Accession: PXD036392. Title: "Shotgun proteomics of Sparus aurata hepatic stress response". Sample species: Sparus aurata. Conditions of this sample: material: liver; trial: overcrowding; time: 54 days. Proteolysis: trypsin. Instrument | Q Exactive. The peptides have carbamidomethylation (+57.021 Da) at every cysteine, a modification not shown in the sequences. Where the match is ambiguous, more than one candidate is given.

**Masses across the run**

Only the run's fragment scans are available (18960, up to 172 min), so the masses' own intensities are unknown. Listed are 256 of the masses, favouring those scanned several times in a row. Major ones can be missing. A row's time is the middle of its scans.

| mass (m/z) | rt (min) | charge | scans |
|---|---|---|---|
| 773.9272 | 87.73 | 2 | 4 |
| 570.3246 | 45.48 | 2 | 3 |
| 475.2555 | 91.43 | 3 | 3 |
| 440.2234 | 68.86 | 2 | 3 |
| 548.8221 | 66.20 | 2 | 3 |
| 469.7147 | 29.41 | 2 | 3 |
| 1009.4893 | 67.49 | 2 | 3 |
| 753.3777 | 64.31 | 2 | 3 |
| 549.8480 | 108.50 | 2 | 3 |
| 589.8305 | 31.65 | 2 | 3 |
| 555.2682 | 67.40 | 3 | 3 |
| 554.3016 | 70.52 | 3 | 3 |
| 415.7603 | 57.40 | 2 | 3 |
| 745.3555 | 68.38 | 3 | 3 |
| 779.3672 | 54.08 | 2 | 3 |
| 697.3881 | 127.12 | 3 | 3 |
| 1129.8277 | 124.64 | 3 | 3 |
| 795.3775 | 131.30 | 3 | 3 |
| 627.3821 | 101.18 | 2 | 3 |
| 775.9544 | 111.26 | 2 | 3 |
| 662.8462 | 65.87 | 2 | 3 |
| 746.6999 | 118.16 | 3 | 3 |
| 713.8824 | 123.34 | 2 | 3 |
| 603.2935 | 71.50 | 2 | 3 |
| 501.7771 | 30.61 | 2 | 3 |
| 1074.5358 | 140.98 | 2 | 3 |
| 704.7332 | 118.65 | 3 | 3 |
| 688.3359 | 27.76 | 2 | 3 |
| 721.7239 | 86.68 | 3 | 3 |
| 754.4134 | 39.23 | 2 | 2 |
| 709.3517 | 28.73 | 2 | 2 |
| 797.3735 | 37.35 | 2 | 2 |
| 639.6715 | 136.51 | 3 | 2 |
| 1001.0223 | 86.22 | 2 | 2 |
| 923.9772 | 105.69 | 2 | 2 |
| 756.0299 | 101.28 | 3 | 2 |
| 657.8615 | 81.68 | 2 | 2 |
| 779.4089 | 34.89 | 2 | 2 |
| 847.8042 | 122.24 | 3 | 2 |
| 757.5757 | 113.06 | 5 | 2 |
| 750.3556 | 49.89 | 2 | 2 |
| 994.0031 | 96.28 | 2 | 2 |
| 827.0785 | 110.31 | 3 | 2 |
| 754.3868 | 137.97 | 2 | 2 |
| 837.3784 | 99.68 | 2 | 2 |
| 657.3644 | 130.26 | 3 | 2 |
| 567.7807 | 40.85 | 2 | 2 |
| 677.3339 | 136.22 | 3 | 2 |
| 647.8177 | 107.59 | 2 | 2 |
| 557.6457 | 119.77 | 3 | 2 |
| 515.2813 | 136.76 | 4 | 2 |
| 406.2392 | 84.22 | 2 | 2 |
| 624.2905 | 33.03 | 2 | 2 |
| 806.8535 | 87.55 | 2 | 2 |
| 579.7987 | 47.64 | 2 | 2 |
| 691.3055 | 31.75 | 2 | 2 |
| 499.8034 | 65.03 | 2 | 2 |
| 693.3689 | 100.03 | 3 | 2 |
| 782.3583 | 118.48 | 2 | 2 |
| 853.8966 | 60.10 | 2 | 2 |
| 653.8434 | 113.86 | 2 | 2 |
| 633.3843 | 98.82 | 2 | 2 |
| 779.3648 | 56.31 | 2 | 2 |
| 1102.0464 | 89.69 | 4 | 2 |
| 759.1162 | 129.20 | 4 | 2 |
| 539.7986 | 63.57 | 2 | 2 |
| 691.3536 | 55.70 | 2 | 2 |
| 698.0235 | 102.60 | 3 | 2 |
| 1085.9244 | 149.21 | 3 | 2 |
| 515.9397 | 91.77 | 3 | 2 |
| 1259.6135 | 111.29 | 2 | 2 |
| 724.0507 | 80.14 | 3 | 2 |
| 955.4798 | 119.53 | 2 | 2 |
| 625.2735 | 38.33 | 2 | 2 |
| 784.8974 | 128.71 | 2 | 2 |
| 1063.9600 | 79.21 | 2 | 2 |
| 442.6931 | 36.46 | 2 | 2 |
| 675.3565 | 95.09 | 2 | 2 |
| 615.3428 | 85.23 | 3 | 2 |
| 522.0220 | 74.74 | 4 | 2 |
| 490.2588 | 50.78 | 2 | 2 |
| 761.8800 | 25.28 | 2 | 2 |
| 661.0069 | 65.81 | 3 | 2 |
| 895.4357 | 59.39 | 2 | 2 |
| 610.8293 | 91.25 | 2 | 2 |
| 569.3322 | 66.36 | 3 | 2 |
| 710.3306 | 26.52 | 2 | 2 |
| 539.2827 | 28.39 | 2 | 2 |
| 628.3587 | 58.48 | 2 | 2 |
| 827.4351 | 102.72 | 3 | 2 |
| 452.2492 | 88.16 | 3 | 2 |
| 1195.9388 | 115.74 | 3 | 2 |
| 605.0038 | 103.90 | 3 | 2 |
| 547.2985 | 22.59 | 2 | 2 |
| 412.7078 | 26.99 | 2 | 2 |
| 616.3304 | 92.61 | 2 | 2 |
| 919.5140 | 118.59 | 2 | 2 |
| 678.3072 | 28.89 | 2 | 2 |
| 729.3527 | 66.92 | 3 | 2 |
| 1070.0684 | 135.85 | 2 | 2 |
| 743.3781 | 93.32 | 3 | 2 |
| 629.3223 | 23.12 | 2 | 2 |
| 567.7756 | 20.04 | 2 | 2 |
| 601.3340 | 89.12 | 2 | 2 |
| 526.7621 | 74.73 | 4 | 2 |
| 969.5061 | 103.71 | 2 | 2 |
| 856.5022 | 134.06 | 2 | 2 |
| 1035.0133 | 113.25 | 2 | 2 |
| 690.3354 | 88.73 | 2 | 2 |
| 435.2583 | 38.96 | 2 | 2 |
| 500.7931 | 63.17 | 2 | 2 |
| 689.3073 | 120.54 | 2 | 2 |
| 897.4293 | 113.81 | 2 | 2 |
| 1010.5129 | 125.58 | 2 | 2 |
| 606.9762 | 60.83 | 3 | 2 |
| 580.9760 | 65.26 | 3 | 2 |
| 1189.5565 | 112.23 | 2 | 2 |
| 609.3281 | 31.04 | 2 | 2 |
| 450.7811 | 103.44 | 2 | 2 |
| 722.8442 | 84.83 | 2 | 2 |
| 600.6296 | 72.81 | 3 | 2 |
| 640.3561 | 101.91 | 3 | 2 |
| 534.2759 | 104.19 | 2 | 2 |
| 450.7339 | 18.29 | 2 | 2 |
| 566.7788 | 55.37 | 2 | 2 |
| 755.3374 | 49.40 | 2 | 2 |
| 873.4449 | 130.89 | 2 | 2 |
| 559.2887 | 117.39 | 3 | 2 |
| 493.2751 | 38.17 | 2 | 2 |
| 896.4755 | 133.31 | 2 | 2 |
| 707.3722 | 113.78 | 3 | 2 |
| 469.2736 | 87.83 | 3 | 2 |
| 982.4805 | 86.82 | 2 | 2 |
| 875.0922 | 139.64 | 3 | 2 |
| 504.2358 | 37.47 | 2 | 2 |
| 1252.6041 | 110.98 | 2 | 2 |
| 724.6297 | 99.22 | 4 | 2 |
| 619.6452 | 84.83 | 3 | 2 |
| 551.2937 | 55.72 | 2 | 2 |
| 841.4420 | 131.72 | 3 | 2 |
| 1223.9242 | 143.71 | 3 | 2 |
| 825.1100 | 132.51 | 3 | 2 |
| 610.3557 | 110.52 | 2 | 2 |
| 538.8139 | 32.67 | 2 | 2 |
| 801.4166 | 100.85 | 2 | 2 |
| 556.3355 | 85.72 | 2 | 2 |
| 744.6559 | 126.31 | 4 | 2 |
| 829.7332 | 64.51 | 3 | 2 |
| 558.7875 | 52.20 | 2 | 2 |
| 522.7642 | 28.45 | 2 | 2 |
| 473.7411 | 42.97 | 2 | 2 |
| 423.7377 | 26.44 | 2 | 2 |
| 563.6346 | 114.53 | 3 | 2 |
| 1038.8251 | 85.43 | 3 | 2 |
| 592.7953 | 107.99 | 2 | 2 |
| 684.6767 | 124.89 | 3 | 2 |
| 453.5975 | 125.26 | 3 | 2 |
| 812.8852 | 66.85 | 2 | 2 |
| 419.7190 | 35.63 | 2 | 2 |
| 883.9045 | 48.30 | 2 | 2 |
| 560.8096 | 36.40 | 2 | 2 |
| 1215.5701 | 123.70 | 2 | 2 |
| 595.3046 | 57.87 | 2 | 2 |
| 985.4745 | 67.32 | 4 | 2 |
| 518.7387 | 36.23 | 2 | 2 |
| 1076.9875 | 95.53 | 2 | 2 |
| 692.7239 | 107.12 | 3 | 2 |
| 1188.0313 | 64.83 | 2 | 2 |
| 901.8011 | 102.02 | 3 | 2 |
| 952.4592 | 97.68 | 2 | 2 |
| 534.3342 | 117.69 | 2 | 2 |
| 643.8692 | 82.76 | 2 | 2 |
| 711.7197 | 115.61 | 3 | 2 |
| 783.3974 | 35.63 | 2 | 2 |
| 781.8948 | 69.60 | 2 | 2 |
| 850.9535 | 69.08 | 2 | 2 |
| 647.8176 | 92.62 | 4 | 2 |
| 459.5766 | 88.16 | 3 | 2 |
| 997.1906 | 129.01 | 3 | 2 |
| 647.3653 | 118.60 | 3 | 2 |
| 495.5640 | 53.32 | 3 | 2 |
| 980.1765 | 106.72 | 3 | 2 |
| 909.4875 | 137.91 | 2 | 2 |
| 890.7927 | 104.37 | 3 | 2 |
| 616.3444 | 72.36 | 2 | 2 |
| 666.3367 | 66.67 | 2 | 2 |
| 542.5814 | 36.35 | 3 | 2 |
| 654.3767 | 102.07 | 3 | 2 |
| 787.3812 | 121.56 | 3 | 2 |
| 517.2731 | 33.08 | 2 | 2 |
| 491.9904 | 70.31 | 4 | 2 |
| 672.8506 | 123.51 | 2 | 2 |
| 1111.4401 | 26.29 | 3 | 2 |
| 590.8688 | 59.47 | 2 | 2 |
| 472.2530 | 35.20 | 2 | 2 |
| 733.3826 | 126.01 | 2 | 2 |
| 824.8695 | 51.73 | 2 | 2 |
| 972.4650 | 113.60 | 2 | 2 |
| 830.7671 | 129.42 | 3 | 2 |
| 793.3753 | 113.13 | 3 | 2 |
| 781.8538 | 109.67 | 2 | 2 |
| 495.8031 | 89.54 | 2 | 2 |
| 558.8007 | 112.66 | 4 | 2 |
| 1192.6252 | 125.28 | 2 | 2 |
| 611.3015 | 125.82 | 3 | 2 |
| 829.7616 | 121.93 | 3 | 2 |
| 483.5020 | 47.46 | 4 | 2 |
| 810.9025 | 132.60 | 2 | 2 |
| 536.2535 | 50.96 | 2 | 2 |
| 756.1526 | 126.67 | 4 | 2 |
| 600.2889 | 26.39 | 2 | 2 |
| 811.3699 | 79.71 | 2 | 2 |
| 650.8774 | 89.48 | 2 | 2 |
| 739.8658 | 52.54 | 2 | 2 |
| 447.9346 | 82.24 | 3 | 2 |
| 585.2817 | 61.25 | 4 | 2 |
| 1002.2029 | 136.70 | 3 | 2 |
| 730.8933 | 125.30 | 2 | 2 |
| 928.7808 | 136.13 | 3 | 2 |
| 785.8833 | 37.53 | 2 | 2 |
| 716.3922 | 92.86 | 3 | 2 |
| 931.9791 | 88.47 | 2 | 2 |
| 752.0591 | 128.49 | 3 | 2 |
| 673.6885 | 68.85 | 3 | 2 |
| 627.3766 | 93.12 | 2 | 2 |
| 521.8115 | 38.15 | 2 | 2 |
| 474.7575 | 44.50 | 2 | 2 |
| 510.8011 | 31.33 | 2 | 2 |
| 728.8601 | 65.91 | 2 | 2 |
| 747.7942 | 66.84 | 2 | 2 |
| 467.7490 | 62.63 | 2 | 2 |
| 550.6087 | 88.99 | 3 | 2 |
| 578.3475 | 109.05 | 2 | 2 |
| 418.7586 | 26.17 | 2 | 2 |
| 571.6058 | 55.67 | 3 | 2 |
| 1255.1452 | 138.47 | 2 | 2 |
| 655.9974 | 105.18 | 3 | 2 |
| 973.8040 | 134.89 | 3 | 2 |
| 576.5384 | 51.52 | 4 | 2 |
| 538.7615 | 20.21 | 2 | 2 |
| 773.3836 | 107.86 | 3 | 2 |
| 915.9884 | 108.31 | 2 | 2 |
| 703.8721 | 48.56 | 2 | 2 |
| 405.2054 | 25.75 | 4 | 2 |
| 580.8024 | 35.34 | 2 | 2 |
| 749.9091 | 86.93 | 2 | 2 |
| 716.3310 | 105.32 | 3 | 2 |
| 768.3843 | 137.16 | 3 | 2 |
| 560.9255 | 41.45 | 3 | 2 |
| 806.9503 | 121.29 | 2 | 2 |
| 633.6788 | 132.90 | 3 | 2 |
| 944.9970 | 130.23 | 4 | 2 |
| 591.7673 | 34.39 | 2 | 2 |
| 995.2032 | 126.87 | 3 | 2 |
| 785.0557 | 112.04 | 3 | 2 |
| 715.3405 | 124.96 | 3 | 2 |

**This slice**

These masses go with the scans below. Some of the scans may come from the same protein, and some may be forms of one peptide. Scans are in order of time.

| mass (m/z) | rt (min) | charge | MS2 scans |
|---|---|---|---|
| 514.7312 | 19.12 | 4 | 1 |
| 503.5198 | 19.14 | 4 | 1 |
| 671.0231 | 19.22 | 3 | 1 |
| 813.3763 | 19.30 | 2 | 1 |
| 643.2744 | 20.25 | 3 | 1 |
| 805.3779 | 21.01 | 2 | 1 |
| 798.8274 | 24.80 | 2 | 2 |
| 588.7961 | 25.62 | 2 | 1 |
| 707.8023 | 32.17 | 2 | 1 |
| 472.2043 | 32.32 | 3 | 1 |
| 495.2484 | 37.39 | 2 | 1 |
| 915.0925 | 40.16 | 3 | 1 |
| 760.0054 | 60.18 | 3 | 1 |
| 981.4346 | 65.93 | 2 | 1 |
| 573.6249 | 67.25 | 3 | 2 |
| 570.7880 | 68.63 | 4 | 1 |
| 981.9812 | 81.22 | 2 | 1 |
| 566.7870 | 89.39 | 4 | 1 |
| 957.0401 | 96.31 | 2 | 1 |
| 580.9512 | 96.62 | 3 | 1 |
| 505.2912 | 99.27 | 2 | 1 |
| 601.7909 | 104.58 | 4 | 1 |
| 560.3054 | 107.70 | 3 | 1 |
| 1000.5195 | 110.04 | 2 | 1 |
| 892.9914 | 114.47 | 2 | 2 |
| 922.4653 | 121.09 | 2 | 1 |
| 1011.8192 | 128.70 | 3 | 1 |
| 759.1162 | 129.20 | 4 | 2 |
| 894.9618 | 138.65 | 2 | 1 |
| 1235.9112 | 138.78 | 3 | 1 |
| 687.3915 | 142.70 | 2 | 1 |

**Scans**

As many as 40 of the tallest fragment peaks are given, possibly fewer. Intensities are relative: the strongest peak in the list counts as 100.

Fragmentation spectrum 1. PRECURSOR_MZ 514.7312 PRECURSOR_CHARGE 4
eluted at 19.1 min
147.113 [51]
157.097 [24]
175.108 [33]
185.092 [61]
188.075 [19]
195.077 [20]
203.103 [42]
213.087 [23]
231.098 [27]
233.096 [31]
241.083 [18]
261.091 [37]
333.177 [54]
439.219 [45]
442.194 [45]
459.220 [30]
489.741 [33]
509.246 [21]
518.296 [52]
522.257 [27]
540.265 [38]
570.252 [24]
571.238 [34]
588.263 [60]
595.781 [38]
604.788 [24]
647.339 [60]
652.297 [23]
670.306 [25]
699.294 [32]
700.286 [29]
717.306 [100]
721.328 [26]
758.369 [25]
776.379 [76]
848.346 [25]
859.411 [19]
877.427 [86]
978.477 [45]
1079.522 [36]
Identified fragments: {"717.31": "b6", "877.43": "y8", "776.38": "y7", "185.09": "internal-TT-H2O", "588.26": "b5", "647.34": "y6", "333.18": "y3", "518.30": "y5", "147.11": "y1", "442.19": "b4-NH3", "978.48": "y9", "439.22": "y8++", "203.10": "internal-TT", "540.27": "y10++", "595.78": "y11-H2O++", "261.09": "internal-EM", "1079.52": "y10", "175.11": "internal-TT-CO", "489.74": "y9++", "699.29": "b6-H2O", "233.10": "internal-EM-CO", "459.22": "b4", "700.29": "b6-NH3", "231.10": "internal-ET", "848.35": "b7", "758.37": "y7-H2O", "670.31": "y12++", "604.79": "y11++", "570.25": "b5-H2O", "213.09": "internal-ET-H2O", "859.41": "y8-H2O"}
Match: KSENEEMETTTEEGKGEK (99%)

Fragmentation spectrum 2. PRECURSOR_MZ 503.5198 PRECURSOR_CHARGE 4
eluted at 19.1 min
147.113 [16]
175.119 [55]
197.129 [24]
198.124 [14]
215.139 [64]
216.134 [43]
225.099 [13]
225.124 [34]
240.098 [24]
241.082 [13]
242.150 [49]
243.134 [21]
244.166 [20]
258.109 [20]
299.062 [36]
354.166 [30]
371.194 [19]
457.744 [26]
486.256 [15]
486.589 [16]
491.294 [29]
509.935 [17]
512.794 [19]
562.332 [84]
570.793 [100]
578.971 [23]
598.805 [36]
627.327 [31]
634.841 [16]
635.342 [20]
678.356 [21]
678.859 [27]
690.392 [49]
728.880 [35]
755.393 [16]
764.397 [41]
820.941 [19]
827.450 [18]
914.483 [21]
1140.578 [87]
Identified fragments: {"570.79": "y10++", "1140.58": "y10", "562.33": "y5", "215.14": "internal-EL-CO", "175.12": "y1", "242.15": "b2", "690.39": "y6", "216.13": "internal-SK", "764.40": "y14++", "728.88": "y13++", "225.12": "b2-NH3", "354.17": "b3-NH3", "491.29": "y4", "678.86": "y12++ 13C", "457.74": "y8++", "240.10": "internal-QE-H2O", "914.48": "y8", "243.13": "internal-EL", "678.36": "y12++", "258.11": "internal-QE", "635.34": "y11++ 13C", "371.19": "b3", "820.94": "y15++", "827.45": "y7", "509.94": "y14+++", "634.84": "y11++", "755.39": "y14-H2O++", "486.59": "y13+++ 13C", "486.26": "y13+++", "198.12": "internal-SK-H2O", "225.10": "internal-SH"}
Match: LQELATSKPESHQATSKR (99%)

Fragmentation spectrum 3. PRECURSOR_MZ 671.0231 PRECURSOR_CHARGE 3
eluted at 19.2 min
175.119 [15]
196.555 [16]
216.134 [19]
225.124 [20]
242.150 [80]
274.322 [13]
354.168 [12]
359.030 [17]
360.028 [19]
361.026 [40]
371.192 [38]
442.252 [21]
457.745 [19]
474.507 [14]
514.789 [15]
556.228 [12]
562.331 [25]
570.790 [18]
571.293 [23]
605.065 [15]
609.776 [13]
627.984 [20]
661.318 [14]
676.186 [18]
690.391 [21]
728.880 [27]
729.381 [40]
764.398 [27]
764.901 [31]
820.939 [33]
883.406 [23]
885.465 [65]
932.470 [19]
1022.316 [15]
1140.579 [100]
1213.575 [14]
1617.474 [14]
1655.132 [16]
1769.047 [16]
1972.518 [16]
The same neutral mass as scan 2, in a different charge state and at about the same time. Recurring here: scan 2's y5, y6, y8++, y10, y10++, y13++, y14++ and y15++.
Identified fragments: {"1140.58": "y10", "242.15": "b2", "885.47": "y16++", "729.38": "y13++ 13C", "371.19": "b3", "820.94": "y15++", "764.90": "y14++ 13C", "728.88": "y13++", "764.40": "y14++", "562.33": "y5", "571.29": "y10++ 13C", "690.39": "y6", "225.12": "b2-NH3", "216.13": "internal-SK", "457.75": "y8++", "570.79": "y10++", "175.12": "y1", "354.17": "b3-NH3"}
Match: LQELATSKPESHQATSKR (99%)

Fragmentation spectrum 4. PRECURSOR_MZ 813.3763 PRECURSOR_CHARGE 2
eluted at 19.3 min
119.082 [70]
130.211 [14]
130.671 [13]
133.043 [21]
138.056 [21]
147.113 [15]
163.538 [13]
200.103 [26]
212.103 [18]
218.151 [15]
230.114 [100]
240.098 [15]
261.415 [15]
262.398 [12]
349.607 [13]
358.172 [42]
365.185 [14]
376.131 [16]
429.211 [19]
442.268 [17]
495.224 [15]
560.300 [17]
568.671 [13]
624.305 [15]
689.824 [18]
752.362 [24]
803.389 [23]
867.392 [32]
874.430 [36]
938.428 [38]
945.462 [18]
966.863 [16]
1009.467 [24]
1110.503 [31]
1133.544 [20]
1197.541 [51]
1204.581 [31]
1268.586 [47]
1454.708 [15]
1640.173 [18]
Identified fragments: {"230.11": "b2", "1197.54": "y12", "1268.59": "y13", "358.17": "b3", "938.43": "y9", "874.43": "y9-CH4SO", "867.39": "y8", "1204.58": "y13-CH4SO", "1110.50": "y11", "200.10": "internal-QA", "752.36": "y7", "1009.47": "y10", "803.39": "y8-CH4SO", "1133.54": "y12-CH4SO", "429.21": "b4", "689.82": "y14-H2O++", "945.46": "y10-CH4SO", "212.10": "b2-H2O", "218.15": "y2", "624.31": "y6", "147.11": "y1", "365.19": "y3"}
Match: TQQASTAADQSATM[Oxidation]AK (99%)

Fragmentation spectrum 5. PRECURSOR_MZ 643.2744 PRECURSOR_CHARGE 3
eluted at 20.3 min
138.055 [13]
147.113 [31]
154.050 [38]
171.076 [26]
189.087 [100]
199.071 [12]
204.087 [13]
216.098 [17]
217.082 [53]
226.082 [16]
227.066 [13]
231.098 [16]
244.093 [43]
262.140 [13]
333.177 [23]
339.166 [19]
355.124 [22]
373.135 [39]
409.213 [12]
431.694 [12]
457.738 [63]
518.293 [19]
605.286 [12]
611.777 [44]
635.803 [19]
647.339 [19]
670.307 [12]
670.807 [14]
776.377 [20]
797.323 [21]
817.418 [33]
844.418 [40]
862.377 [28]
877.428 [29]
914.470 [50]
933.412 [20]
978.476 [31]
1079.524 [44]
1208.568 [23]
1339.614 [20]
Relative to scan 1, the neutral mass is about 128.09 Da lighter. The peaks in common include that scan's y3, y5, y6, y7, y8, y9, y10 and y12++.
Identified fragments: {"189.09": "a2", "217.08": "b2", "1079.52": "y10", "244.09": "internal-EN", "373.14": "internal-ENE", "147.11": "y1", "978.48": "y9", "877.43": "y8", "1208.57": "y11", "333.18": "y3", "355.12": "internal-ENE-H2O", "1339.61": "y12", "776.38": "y7", "518.29": "y5", "647.34": "y6", "216.10": "internal-EN-CO", "226.08": "internal-EN-H2O", "231.10": "internal-ET", "670.81": "y12++ 13C", "670.31": "y12++", "199.07": "b2-H2O"}
Match: SENEEMETTTEEGKGEK (99%)

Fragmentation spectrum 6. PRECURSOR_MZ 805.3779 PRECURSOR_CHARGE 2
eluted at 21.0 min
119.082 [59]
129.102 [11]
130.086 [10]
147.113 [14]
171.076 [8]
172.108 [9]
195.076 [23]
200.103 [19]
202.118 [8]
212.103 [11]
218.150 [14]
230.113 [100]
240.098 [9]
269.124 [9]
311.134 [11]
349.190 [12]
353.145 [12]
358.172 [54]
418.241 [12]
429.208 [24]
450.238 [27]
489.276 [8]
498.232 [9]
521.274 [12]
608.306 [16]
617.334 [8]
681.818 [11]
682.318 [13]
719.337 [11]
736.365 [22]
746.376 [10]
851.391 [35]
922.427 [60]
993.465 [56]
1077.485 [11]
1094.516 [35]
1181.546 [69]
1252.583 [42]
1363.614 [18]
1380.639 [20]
Relative to scan 4, this peptide measures about 16.00 Da lighter. Recurring here: that scan's b2, b3, b4, y1 and y2. Shifted by that mass: that scan's y3 to 349.19, y6 to 608.31, y7 to 736.37, y8 to 851.39, y9 to 922.43.
Identified fragments: {"230.11": "b2", "1181.55": "y12", "922.43": "y9", "993.47": "y10", "358.17": "b3", "1252.58": "y13", "1094.52": "y11", "851.39": "y8", "450.24": "y4", "429.21": "b4", "736.37": "y7", "1380.64": "y14", "200.10": "internal-QA", "1363.61": "y14-NH3", "608.31": "y6", "218.15": "y2", "147.11": "y1", "682.32": "y14-H2O++ 13C", "521.27": "y5", "349.19": "y3", "129.10": "y1-H2O", "212.10": "b2-H2O", "681.82": "y14-H2O++", "1077.49": "y11-NH3", "719.34": "y7-NH3", "130.09": "y1-NH3", "172.11": "internal-QA-CO", "498.23": "b5-H2O", "202.12": "a2"}
Match: TQQASTAADQSATMAK (99%)

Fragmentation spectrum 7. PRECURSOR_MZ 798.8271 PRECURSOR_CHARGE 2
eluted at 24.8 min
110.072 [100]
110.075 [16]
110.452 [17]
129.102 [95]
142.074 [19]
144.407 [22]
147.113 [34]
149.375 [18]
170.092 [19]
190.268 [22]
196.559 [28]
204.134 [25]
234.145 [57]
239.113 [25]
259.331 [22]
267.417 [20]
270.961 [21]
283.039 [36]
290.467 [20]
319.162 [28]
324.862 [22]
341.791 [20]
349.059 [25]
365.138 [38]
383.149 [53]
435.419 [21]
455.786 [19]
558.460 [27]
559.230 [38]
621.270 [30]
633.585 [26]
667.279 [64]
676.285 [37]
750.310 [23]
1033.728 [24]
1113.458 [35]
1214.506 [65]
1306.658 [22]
Identified fragments: {"110.07": "imm. H", "129.10": "y1-H2O", "1214.51": "y10", "667.28": "y11-H2O++", "234.15": "y2", "383.15": "b3", "365.14": "b3-H2O", "676.29": "y11++", "1113.46": "y9", "147.11": "y1", "621.27": "y5", "239.11": "internal-HT", "750.31": "y6"}
Match: NMHTFESEEEESK (99%)

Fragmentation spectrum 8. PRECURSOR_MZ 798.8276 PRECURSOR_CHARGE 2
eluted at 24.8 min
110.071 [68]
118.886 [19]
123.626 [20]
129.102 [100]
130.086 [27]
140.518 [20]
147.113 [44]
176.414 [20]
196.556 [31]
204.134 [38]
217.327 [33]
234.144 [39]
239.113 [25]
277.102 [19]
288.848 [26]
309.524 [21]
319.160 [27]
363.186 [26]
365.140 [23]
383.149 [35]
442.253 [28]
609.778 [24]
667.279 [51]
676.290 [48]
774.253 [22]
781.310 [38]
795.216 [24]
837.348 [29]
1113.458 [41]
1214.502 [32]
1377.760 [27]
The same precursor as scan 7 and at about the same time. Shared peaks include that scan's b3, y1, y2, y9, y10 and y11++.
Identified fragments: {"129.10": "y1-H2O", "110.07": "imm. H", "667.28": "y11-H2O++", "676.29": "y11++", "147.11": "y1", "1113.46": "y9", "234.14": "y2", "383.15": "b3", "1214.50": "y10", "837.35": "y7", "130.09": "y1-NH3", "363.19": "y3", "239.11": "internal-HT", "365.14": "b3-H2O"}
Match: NMHTFESEEEESK (99%)

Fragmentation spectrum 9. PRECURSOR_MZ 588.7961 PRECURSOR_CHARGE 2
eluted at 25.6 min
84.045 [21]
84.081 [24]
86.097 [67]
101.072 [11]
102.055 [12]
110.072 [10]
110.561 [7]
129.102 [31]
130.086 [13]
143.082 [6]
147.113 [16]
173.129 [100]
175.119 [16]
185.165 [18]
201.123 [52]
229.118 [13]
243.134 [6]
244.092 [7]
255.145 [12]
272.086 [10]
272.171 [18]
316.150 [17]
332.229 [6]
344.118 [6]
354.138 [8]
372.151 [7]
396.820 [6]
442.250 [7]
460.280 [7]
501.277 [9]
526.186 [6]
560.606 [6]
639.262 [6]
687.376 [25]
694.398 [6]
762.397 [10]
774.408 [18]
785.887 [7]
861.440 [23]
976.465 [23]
Identified fragments: {"173.13": "a2", "86.10": "imm. L/I", "201.12": "b2", "687.38": "y6", "976.47": "y9", "861.44": "y8", "84.05": "imm. Q-NH3", "774.41": "y7", "272.17": "y2", "316.15": "b3", "175.12": "y1", "229.12": "internal-LD", "255.15": "y2-NH3", "101.07": "imm. Q", "501.28": "y4"}
Match: SLDSSVSTQPR (99%)

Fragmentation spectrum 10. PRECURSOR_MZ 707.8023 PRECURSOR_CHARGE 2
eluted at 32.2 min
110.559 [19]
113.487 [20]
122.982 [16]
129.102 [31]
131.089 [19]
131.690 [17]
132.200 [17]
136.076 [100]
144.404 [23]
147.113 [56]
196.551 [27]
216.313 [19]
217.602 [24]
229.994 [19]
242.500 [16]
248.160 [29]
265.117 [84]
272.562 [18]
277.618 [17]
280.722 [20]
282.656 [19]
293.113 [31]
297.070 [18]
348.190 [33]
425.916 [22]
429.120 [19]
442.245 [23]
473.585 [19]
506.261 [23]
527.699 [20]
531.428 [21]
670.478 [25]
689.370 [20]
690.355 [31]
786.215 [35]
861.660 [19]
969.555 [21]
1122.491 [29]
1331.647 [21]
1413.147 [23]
Identified fragments: {"136.08": "imm. Y", "265.12": "a2", "147.11": "y1", "129.10": "y1-H2O", "293.11": "b2", "1122.49": "y10", "506.26": "y4"}
Match: YESSSSHMDMLK (90%)

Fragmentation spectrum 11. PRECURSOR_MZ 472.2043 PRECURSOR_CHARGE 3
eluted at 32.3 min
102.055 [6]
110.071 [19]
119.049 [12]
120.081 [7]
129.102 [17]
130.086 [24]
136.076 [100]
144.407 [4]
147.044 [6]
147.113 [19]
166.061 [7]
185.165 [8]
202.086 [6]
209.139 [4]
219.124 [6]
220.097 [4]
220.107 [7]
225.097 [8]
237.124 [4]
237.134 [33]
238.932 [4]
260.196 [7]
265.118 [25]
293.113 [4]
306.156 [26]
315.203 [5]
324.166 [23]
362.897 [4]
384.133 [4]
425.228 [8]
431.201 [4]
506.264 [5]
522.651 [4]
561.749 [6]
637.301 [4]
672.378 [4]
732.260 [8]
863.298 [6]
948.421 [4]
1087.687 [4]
The same neutral mass as scan 10, at another charge and at about the same time. Shared peaks include that scan's b2, y1 and y4.
Identified fragments: {"136.08": "imm. Y", "265.12": "a2", "130.09": "y1-NH3", "147.11": "y1", "110.07": "imm. H", "129.10": "y1-H2O", "225.10": "internal-SH", "260.20": "y2", "102.06": "imm. E", "561.75": "y10++", "506.26": "y4", "384.13": "internal-HMD", "293.11": "b2", "431.20": "y7++", "948.42": "y8", "637.30": "y5"}
Match: YESSSSHMDMLK (99%)

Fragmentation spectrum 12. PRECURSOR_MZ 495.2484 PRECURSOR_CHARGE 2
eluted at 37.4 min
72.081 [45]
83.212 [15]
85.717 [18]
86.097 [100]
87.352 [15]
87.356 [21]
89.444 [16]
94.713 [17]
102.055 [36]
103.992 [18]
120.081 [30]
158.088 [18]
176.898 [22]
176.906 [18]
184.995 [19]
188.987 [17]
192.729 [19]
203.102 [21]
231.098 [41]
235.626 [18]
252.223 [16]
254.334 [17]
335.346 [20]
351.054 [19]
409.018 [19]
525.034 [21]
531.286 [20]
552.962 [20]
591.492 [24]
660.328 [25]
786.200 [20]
Identified fragments: {"86.10": "imm. L/I", "72.08": "imm. V", "102.06": "imm. E", "660.33": "y5", "531.29": "y4"}
Match: TVEELDQR (90%)

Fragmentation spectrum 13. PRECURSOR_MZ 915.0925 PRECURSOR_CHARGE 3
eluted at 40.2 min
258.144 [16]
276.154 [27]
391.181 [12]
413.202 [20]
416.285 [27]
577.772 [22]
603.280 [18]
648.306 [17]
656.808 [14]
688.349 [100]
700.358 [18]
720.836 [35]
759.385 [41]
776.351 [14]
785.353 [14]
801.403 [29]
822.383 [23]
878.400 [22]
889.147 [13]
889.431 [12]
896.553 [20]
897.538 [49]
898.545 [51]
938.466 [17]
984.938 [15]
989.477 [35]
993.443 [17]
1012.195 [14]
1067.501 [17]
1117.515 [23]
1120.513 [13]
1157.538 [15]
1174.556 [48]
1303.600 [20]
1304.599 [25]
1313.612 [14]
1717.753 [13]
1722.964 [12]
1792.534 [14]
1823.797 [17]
Identified fragments: {"688.35": "y6", "1174.56": "y11", "759.39": "y7", "989.48": "y9", "720.84": "b13++", "801.40": "b7", "276.15": "y2", "1304.60": "y12 13C", "577.77": "b10++", "1303.60": "y12", "413.20": "internal-PSLD", "700.36": "b6", "1067.50": "b9", "938.47": "b8", "258.14": "y2-H2O", "1157.54": "y11-NH3", "656.81": "b12++", "785.35": "b14++", "776.35": "b14-H2O++", "1120.51": "b21++", "391.18": "y3"}
Match: DESIRVTHESSAQEGQTEAPSLDEK (99%)

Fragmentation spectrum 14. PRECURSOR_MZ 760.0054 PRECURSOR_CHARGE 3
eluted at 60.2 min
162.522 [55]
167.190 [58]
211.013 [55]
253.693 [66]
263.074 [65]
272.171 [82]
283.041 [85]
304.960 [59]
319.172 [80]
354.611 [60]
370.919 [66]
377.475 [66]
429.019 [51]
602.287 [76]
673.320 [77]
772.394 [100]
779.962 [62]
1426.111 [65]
Identified fragments: {"772.39": "y8", "319.17": "y3", "673.32": "y7", "602.29": "y6"}
Match: AHHDFGHFYGSSYVAAPDGSR (60%)

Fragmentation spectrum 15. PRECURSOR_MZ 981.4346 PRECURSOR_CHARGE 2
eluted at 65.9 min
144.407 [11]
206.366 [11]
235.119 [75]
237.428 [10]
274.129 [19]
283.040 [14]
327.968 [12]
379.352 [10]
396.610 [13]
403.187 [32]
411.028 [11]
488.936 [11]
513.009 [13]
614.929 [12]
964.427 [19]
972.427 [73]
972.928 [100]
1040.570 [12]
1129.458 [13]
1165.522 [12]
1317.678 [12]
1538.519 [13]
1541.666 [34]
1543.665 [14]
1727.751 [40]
Identified fragments: {"972.93": "parent-NH3++", "235.12": "b2", "972.43": "parent-H2O++", "1727.75": "y15", "1541.67": "y14", "403.19": "b3-H2O", "964.43": "y9"}
Match: HPWTEFAESAEEGNTTR (60%)

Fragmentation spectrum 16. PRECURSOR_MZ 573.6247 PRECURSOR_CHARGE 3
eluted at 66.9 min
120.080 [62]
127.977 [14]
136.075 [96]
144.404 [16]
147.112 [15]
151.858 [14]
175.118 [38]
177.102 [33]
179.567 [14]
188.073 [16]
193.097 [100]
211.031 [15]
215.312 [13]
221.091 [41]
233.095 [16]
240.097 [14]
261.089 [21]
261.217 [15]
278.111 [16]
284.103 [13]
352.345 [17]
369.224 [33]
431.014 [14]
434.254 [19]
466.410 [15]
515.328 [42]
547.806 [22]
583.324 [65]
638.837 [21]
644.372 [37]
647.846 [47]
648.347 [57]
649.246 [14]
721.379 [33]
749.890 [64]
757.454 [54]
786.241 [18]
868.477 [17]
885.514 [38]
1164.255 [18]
Identified fragments: {"193.10": "a2", "136.08": "imm. Y", "583.32": "y10++", "749.89": "y13++", "120.08": "imm. F", "648.35": "y11++ 13C", "647.85": "y11++", "221.09": "b2", "175.12": "y1", "721.38": "y12++", "369.22": "y3", "547.81": "y9++", "638.84": "y11-H2O++", "278.11": "b3"}
Match: GYGFEAAQEQLRPPR (99%)

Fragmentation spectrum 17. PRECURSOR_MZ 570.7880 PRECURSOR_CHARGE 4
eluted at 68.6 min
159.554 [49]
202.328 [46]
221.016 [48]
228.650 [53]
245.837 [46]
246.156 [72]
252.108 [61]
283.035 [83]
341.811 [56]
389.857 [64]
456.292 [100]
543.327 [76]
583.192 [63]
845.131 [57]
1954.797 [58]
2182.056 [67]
Identified fragments: {"456.29": "y4", "543.33": "y5", "246.16": "y2", "252.11": "b2", "228.65": "y4++"}
Match: NHNTINMRPQDPTAFSPLAR (60%)

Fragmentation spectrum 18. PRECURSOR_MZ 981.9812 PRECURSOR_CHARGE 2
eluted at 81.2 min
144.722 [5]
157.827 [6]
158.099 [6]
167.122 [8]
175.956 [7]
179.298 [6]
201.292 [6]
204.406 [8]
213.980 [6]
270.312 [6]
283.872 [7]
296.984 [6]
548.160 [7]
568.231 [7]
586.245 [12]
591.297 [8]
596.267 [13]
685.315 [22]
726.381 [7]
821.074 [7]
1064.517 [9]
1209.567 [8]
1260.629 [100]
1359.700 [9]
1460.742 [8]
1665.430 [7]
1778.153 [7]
Identified fragments: {"1260.63": "y12", "685.32": "b8-H2O", "586.25": "b7-H2O", "1064.52": "y10", "1359.70": "y13", "591.30": "y5", "1460.74": "y14"}
Match: GDSTAATVPVSASLDDSELK (90%)

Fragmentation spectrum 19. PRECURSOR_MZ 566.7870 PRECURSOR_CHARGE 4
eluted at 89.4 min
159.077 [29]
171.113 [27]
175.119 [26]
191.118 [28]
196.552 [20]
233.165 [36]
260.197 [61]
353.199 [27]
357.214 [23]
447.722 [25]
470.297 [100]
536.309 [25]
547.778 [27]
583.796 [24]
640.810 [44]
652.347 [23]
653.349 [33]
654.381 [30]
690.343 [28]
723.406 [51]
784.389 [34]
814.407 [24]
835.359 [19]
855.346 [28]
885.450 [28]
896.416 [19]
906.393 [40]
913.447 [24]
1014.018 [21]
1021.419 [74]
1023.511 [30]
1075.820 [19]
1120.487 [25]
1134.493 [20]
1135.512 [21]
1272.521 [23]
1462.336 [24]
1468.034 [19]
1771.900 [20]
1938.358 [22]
Identified fragments: {"470.30": "b4", "260.20": "y2", "640.81": "y11++", "654.38": "b6", "1023.51": "y8", "690.34": "y12++", "885.45": "b8", "547.78": "y9++", "536.31": "y4", "814.41": "b7", "357.21": "b3"}
Match: KLDLPSCAVDAASERDFELK (99%)

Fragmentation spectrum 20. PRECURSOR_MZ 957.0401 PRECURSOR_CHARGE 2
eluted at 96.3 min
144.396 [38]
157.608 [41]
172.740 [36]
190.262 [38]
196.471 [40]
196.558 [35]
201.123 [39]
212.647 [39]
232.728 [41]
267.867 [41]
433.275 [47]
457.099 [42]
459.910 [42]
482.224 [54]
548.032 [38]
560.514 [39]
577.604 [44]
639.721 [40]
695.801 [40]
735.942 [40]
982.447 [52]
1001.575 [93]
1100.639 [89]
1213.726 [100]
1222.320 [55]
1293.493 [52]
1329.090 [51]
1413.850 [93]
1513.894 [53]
Identified fragments: {"1213.73": "y12", "1001.58": "y10", "1413.85": "y14", "1100.64": "y11", "482.22": "b5-H2O", "433.28": "y4", "201.12": "a2"}
Match: EVGDVSILVNNAGIVTGKK (90%)

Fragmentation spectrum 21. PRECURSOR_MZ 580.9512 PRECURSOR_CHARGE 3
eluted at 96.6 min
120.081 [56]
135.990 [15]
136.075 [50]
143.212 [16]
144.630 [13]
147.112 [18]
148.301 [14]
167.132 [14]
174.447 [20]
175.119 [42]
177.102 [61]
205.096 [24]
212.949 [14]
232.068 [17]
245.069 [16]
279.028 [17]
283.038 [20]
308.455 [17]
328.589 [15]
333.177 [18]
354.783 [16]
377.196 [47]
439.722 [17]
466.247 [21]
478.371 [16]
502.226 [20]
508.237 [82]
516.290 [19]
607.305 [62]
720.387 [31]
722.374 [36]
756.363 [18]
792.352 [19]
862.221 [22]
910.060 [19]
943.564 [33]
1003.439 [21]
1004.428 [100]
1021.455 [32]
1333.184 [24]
Identified fragments: {"1004.43": "b8-NH3", "508.24": "y4", "607.31": "y5", "136.08": "imm. Y", "377.20": "y3", "175.12": "y1", "1021.46": "b8", "720.39": "y6", "1003.44": "b8-H2O", "502.23": "b8-H2O++", "756.36": "y12++"}
Match: QTLERDYDIVMAMR (90%)

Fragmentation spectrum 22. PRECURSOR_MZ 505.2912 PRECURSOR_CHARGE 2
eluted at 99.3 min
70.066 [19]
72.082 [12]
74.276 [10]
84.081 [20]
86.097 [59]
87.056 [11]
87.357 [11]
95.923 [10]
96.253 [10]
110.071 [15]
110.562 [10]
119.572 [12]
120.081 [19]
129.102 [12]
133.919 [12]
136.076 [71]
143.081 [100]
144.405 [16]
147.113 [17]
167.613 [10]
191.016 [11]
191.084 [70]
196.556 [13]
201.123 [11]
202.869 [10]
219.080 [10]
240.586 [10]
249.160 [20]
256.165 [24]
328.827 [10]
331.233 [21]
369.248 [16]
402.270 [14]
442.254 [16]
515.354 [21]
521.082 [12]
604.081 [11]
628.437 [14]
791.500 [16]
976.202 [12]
Identified fragments: {"136.08": "imm. Y", "191.08": "a2", "86.10": "imm. L/I", "256.17": "internal-IAA", "331.23": "y3", "515.35": "y5", "84.08": "imm. K-NH3", "147.11": "y1", "791.50": "y7", "369.25": "internal-LIAA", "402.27": "y4", "628.44": "y6", "129.10": "y1-H2O", "219.08": "b2"}
Match: SMYLIAALK (99%)

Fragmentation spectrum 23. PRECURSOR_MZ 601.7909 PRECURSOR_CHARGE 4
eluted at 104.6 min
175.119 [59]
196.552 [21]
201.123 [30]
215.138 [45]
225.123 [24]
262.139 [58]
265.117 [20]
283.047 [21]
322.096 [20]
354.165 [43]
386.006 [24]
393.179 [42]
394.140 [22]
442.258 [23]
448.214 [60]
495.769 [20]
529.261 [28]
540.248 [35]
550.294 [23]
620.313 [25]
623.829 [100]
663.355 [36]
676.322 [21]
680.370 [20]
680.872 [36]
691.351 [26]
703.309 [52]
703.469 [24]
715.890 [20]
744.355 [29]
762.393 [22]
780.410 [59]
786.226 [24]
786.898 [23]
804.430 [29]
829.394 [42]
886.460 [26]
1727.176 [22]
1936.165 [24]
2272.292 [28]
Identified fragments: {"262.14": "y2", "703.31": "y5", "829.39": "y13++", "393.18": "y3", "540.25": "y4", "744.36": "b13++", "529.26": "b5", "394.14": "internal-FMD", "676.32": "b6"}
Match: KGEVDFAHFRGENLTYFMDK (90%)

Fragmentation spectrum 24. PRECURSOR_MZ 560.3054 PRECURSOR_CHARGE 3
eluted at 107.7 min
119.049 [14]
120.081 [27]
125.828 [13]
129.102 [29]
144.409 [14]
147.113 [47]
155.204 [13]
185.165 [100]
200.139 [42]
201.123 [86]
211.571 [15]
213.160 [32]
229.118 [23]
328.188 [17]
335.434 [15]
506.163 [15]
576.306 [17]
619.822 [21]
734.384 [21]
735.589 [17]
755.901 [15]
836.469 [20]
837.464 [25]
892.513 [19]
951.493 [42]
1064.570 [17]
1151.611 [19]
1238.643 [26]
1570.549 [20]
Identified fragments: {"185.17": "a2", "201.12": "y2-NH3", "147.11": "y1", "951.49": "y8", "200.14": "y2-H2O", "213.16": "b2", "129.10": "y1-H2O", "120.08": "imm. F", "1238.64": "y11", "229.12": "internal-DL", "619.82": "y11++", "836.47": "y7", "1151.61": "y10", "576.31": "y10++", "1064.57": "y9", "328.19": "b3"}
Match: LVDLSSLDSVREFAK (99%)

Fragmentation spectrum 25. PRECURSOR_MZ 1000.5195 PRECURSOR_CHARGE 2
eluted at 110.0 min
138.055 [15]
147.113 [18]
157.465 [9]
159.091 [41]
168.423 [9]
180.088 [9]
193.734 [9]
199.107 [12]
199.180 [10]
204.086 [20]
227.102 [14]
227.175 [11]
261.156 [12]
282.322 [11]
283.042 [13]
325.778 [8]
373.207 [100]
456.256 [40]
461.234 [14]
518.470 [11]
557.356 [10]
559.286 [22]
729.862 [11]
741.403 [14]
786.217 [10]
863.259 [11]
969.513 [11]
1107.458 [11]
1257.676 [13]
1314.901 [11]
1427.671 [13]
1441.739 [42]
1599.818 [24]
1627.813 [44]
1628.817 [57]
Identified fragments: {"373.21": "y3", "1628.82": "b14 13C", "1627.81": "b14", "1441.74": "b13", "159.09": "imm. W", "456.26": "b4", "1599.82": "a14", "559.29": "y4", "147.11": "y1", "741.40": "b6", "227.10": "internal-PE", "199.11": "internal-PE-CO", "969.51": "b8"}
Match: RLADWVEVQSVSAWPEK (90%)

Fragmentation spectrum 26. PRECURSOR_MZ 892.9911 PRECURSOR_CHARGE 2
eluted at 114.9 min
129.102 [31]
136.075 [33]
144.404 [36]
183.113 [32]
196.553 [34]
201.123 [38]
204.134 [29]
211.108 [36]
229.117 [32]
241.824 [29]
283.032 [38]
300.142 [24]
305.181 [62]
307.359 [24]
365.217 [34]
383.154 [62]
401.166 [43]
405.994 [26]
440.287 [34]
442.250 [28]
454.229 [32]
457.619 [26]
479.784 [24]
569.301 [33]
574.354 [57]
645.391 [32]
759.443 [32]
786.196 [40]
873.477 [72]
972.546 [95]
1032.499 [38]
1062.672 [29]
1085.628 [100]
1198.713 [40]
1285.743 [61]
Against scan 20, the neutral mass is about 128.10 Da lighter. Shifted by that mass: scan 20's y4 to 305.18 (y3 here), y10 to 873.48 (y9 here), y11 to 972.55 (y10 here), y12 to 1085.63 (y11 here), y14 to 1285.74 (y13 here).
Identified fragments: {"1085.63": "y11", "972.55": "y10", "873.48": "y9", "305.18": "y3", "383.15": "b4-H2O", "1285.74": "y13", "574.35": "y6", "401.17": "b4", "1198.71": "y12", "201.12": "a2", "211.11": "b2-H2O", "440.29": "internal-ILVN", "645.39": "y7", "229.12": "b2", "129.10": "y1-H2O", "204.13": "y2"}
Match: EVGDVSILVNNAGIVTGK (99%)

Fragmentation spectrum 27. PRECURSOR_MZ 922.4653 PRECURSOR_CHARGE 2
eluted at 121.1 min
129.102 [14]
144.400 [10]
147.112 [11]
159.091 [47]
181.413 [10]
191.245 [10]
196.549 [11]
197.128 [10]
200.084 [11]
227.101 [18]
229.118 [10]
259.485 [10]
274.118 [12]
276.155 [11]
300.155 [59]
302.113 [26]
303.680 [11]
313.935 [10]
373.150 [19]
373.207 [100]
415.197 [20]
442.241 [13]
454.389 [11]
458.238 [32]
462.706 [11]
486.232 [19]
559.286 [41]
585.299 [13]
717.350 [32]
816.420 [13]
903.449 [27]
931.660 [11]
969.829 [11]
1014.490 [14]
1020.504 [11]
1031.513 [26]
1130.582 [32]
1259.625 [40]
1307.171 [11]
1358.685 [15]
Relative to scan 25, the neutral mass is about 156.11 Da lighter. Recurring here: scan 25's y1, y3 and y4. Moved by the same mass: that scan's b4 to 300.16 (b3 here), b6 to 585.30 (b5 here).
Identified fragments: {"373.21": "y3", "300.16": "b3", "159.09": "imm. W", "559.29": "y4", "1259.63": "y11", "1130.58": "y10", "717.35": "y6", "458.24": "a4", "903.45": "y8", "302.11": "internal-DW", "1031.51": "y9", "415.20": "internal-WVE", "373.15": "internal-ADW", "486.23": "b4", "227.10": "internal-PE", "1358.69": "y12", "129.10": "y1-H2O", "1014.49": "y9-NH3", "585.30": "b5", "816.42": "y7", "274.12": "internal-DW-CO", "276.16": "y2", "147.11": "y1", "229.12": "internal-VE"}
Match: LADWVEVQSVSAWPEK (99%)

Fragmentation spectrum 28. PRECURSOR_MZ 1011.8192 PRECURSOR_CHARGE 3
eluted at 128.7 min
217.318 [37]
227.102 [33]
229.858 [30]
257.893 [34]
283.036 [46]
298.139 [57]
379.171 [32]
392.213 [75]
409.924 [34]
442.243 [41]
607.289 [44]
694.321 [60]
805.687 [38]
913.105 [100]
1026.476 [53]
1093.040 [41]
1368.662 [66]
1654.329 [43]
Identified fragments: {"392.21": "y4", "1368.66": "y25++", "298.14": "b3", "1093.04": "y20++", "442.24": "internal-GWVV"}
Match: APEPMGEHFIAESFDRGTLDGWVVSSAK (60%)

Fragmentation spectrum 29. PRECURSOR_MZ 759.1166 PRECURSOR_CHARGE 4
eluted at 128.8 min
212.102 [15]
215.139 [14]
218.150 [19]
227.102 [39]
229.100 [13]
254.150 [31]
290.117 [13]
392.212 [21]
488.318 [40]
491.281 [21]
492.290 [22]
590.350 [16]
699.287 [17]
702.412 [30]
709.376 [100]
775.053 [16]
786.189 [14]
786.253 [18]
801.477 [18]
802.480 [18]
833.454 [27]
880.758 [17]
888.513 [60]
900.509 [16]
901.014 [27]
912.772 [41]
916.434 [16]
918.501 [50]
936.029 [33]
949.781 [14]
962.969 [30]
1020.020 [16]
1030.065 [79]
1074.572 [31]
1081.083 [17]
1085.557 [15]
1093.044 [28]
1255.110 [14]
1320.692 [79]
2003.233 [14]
Identified fragments: {"912.77": "y25+++", "962.97": "y18++", "1093.04": "y20++", "833.45": "y8", "392.21": "y4", "491.28": "y5", "218.15": "y2", "590.35": "y6"}
Match: APEPMGEHFIAESFDRGTLDGWVVSSAK (90%)
Further peaks fit a co-eluting peptide: LTGMAFRVPTPNVSVVDLTVR/3 at m/z 758.09, with b2 215.14, y4 488.32, y6 702.41, y7 801.48, y8 888.51, b10 1074.57

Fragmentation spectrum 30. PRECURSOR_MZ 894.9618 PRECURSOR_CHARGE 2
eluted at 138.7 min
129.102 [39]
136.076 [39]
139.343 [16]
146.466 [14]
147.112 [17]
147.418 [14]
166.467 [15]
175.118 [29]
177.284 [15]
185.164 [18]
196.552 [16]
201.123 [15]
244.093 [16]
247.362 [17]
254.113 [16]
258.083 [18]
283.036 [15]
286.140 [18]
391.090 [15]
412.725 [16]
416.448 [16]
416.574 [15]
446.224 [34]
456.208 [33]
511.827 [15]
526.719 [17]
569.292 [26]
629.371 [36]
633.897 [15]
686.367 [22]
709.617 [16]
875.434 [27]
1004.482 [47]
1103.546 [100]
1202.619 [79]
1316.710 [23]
Identified fragments: {"1103.55": "y9", "1202.62": "y10", "1004.48": "y8", "629.37": "y5", "456.21": "b5-H2O", "175.12": "y1", "875.43": "y7", "569.29": "b6-H2O", "686.37": "b7", "286.14": "internal-DGL"}
Match: TSDGLLVVEMDLNLNR (90%)

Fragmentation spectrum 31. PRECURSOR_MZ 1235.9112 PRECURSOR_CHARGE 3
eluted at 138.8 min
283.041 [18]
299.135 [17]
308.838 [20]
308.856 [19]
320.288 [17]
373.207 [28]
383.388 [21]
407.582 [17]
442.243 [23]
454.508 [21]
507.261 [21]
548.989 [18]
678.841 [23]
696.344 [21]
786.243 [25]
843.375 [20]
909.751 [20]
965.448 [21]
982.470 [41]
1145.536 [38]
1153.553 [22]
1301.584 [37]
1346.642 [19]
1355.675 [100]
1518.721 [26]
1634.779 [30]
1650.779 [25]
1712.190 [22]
Identified fragments: {"1355.68": "y11", "982.47": "y8", "1145.54": "y9", "373.21": "y3", "1518.72": "y12", "696.34": "y5", "965.45": "y8-NH3"}
Match: VLSTNTDGQVEFVSTMEAYDYPIYGTQWHPEK (60%)

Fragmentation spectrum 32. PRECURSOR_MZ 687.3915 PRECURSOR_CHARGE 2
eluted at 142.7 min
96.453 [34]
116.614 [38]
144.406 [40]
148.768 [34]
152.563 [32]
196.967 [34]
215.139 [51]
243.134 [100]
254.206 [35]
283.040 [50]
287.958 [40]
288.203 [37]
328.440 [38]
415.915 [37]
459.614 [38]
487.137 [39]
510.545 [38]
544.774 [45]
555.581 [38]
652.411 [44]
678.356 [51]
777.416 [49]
Identified fragments: {"243.13": "b2", "215.14": "a2", "678.36": "y5", "777.42": "y6", "288.20": "y2"}
Match: ELLLQVFNEIR (90%)

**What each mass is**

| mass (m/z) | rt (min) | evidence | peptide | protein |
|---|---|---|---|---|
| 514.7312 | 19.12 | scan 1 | KSENEEMETTTEEGKGEK | HSPA4 |
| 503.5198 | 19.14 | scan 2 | LQELATSKPESHQATSKR | FASN |
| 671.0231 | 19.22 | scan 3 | LQELATSKPESHQATSKR | FASN |
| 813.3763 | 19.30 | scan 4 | TQQASTAADQSATM[Oxidation]AK | BLTP3B |
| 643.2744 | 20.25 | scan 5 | SENEEMETTTEEGKGEK | HSPA4 |
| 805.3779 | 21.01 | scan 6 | TQQASTAADQSATMAK | BLTP3B |
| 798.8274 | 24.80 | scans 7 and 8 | NMHTFESEEEESK | GGH |
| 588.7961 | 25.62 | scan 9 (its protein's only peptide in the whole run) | SLDSSVSTQPR | EXOC6B (rests on one peptide) |
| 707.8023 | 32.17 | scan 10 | YESSSSHMDMLK | MTHFS |
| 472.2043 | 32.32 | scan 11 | YESSSSHMDMLK | MTHFS |
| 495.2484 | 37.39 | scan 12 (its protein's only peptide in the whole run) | TVEELDQR | DDX49 (rests on one peptide) |
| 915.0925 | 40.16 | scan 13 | DESIRVTHESSAQEGQTEAPSLDEK | UCHL3 |
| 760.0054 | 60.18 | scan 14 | AHHDFGHFYGSSYVAAPDGSR (uncertain) | UPB1, if the peptide is right |
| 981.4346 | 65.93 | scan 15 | HPWTEFAESAEEGNTTR (uncertain) | UPB1, if the peptide is right |
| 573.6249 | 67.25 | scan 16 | GYGFEAAQEQLRPPR | UPB1 |
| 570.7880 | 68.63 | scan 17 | NHNTINMRPQDPTAFSPLAR (uncertain) | gaa2, if the peptide is right |
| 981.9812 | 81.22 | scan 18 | GDSTAATVPVSASLDDSELK | VAPA |
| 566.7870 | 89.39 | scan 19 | KLDLPSCAVDAASERDFELK | UPB1 |
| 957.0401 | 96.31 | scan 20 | EVGDVSILVNNAGIVTGKK | SDR16C5 |
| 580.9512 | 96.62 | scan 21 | QTLERDYDIVMAMR | FASN |
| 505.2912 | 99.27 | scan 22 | SMYLIAALK | SDR16C5 |
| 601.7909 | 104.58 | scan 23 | KGEVDFAHFRGENLTYFMDK | Zgc:64106 (A0A671U413) |
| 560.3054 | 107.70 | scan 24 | LVDLSSLDSVREFAK | Zgc:64106 (A0A671U413) |
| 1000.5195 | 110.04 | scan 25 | RLADWVEVQSVSAWPEK | CNDP2 |
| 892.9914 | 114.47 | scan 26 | EVGDVSILVNNAGIVTGK | SDR16C5 |
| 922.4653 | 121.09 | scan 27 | LADWVEVQSVSAWPEK | CNDP2 |
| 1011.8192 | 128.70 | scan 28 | APEPMGEHFIAESFDRGTLDGWVVSSAK (uncertain) | CANX, if the peptide is right |
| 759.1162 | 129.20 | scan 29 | APEPMGEHFIAESFDRGTLDGWVVSSAK | CANX |
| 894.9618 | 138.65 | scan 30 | TSDGLLVVEMDLNLNR | UPB1 |
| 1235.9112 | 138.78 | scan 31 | VLSTNTDGQVEFVSTMEAYDYPIYGTQWHPEK (uncertain) | GGH, if the peptide is right |
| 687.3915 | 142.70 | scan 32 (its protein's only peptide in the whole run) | ELLLQVFNEIR | ERO1B (rests on one peptide) |

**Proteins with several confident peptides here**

- Scans 1 and 5: 2 peptides of Heat shock protein 4b (HSPA4, A0A671WZW0). These scans cover residues 545-562 of its 844 residues.
- Scans 2, 3 and 21: 2 peptides of Fatty acid synthase (FASN, A0A671VHI6). These scans cover residues 2153-2166 and 2176-2193 of its 2493 residues.
- Scans 16, 19 and 30: 3 peptides of Beta-ureidopropionase (UPB1, A0A671XIF1). These scans cover residues 36-70 and 332-347 of its 383 residues. Scans 14 and 15 may belong here too.
- Scans 20, 22 and 26: 3 peptides of Short chain dehydrogenase/reductase family 16C, member 5a (SDR16C5, A0A671UCQ9). These scans cover residues 111-129 and 266-274 of its 306 residues.
- Scans 23 and 24: 2 peptides of Zgc:64106 (zgc:64106, A0A671U413). These scans cover residues 99-113 and 183-202 of its 321 residues.
- Scans 25 and 27: 2 peptides of Cytosolic non-specific dipeptidase (CNDP2, A0A671W6L7). These scans cover residues 21-37 of its 474 residues.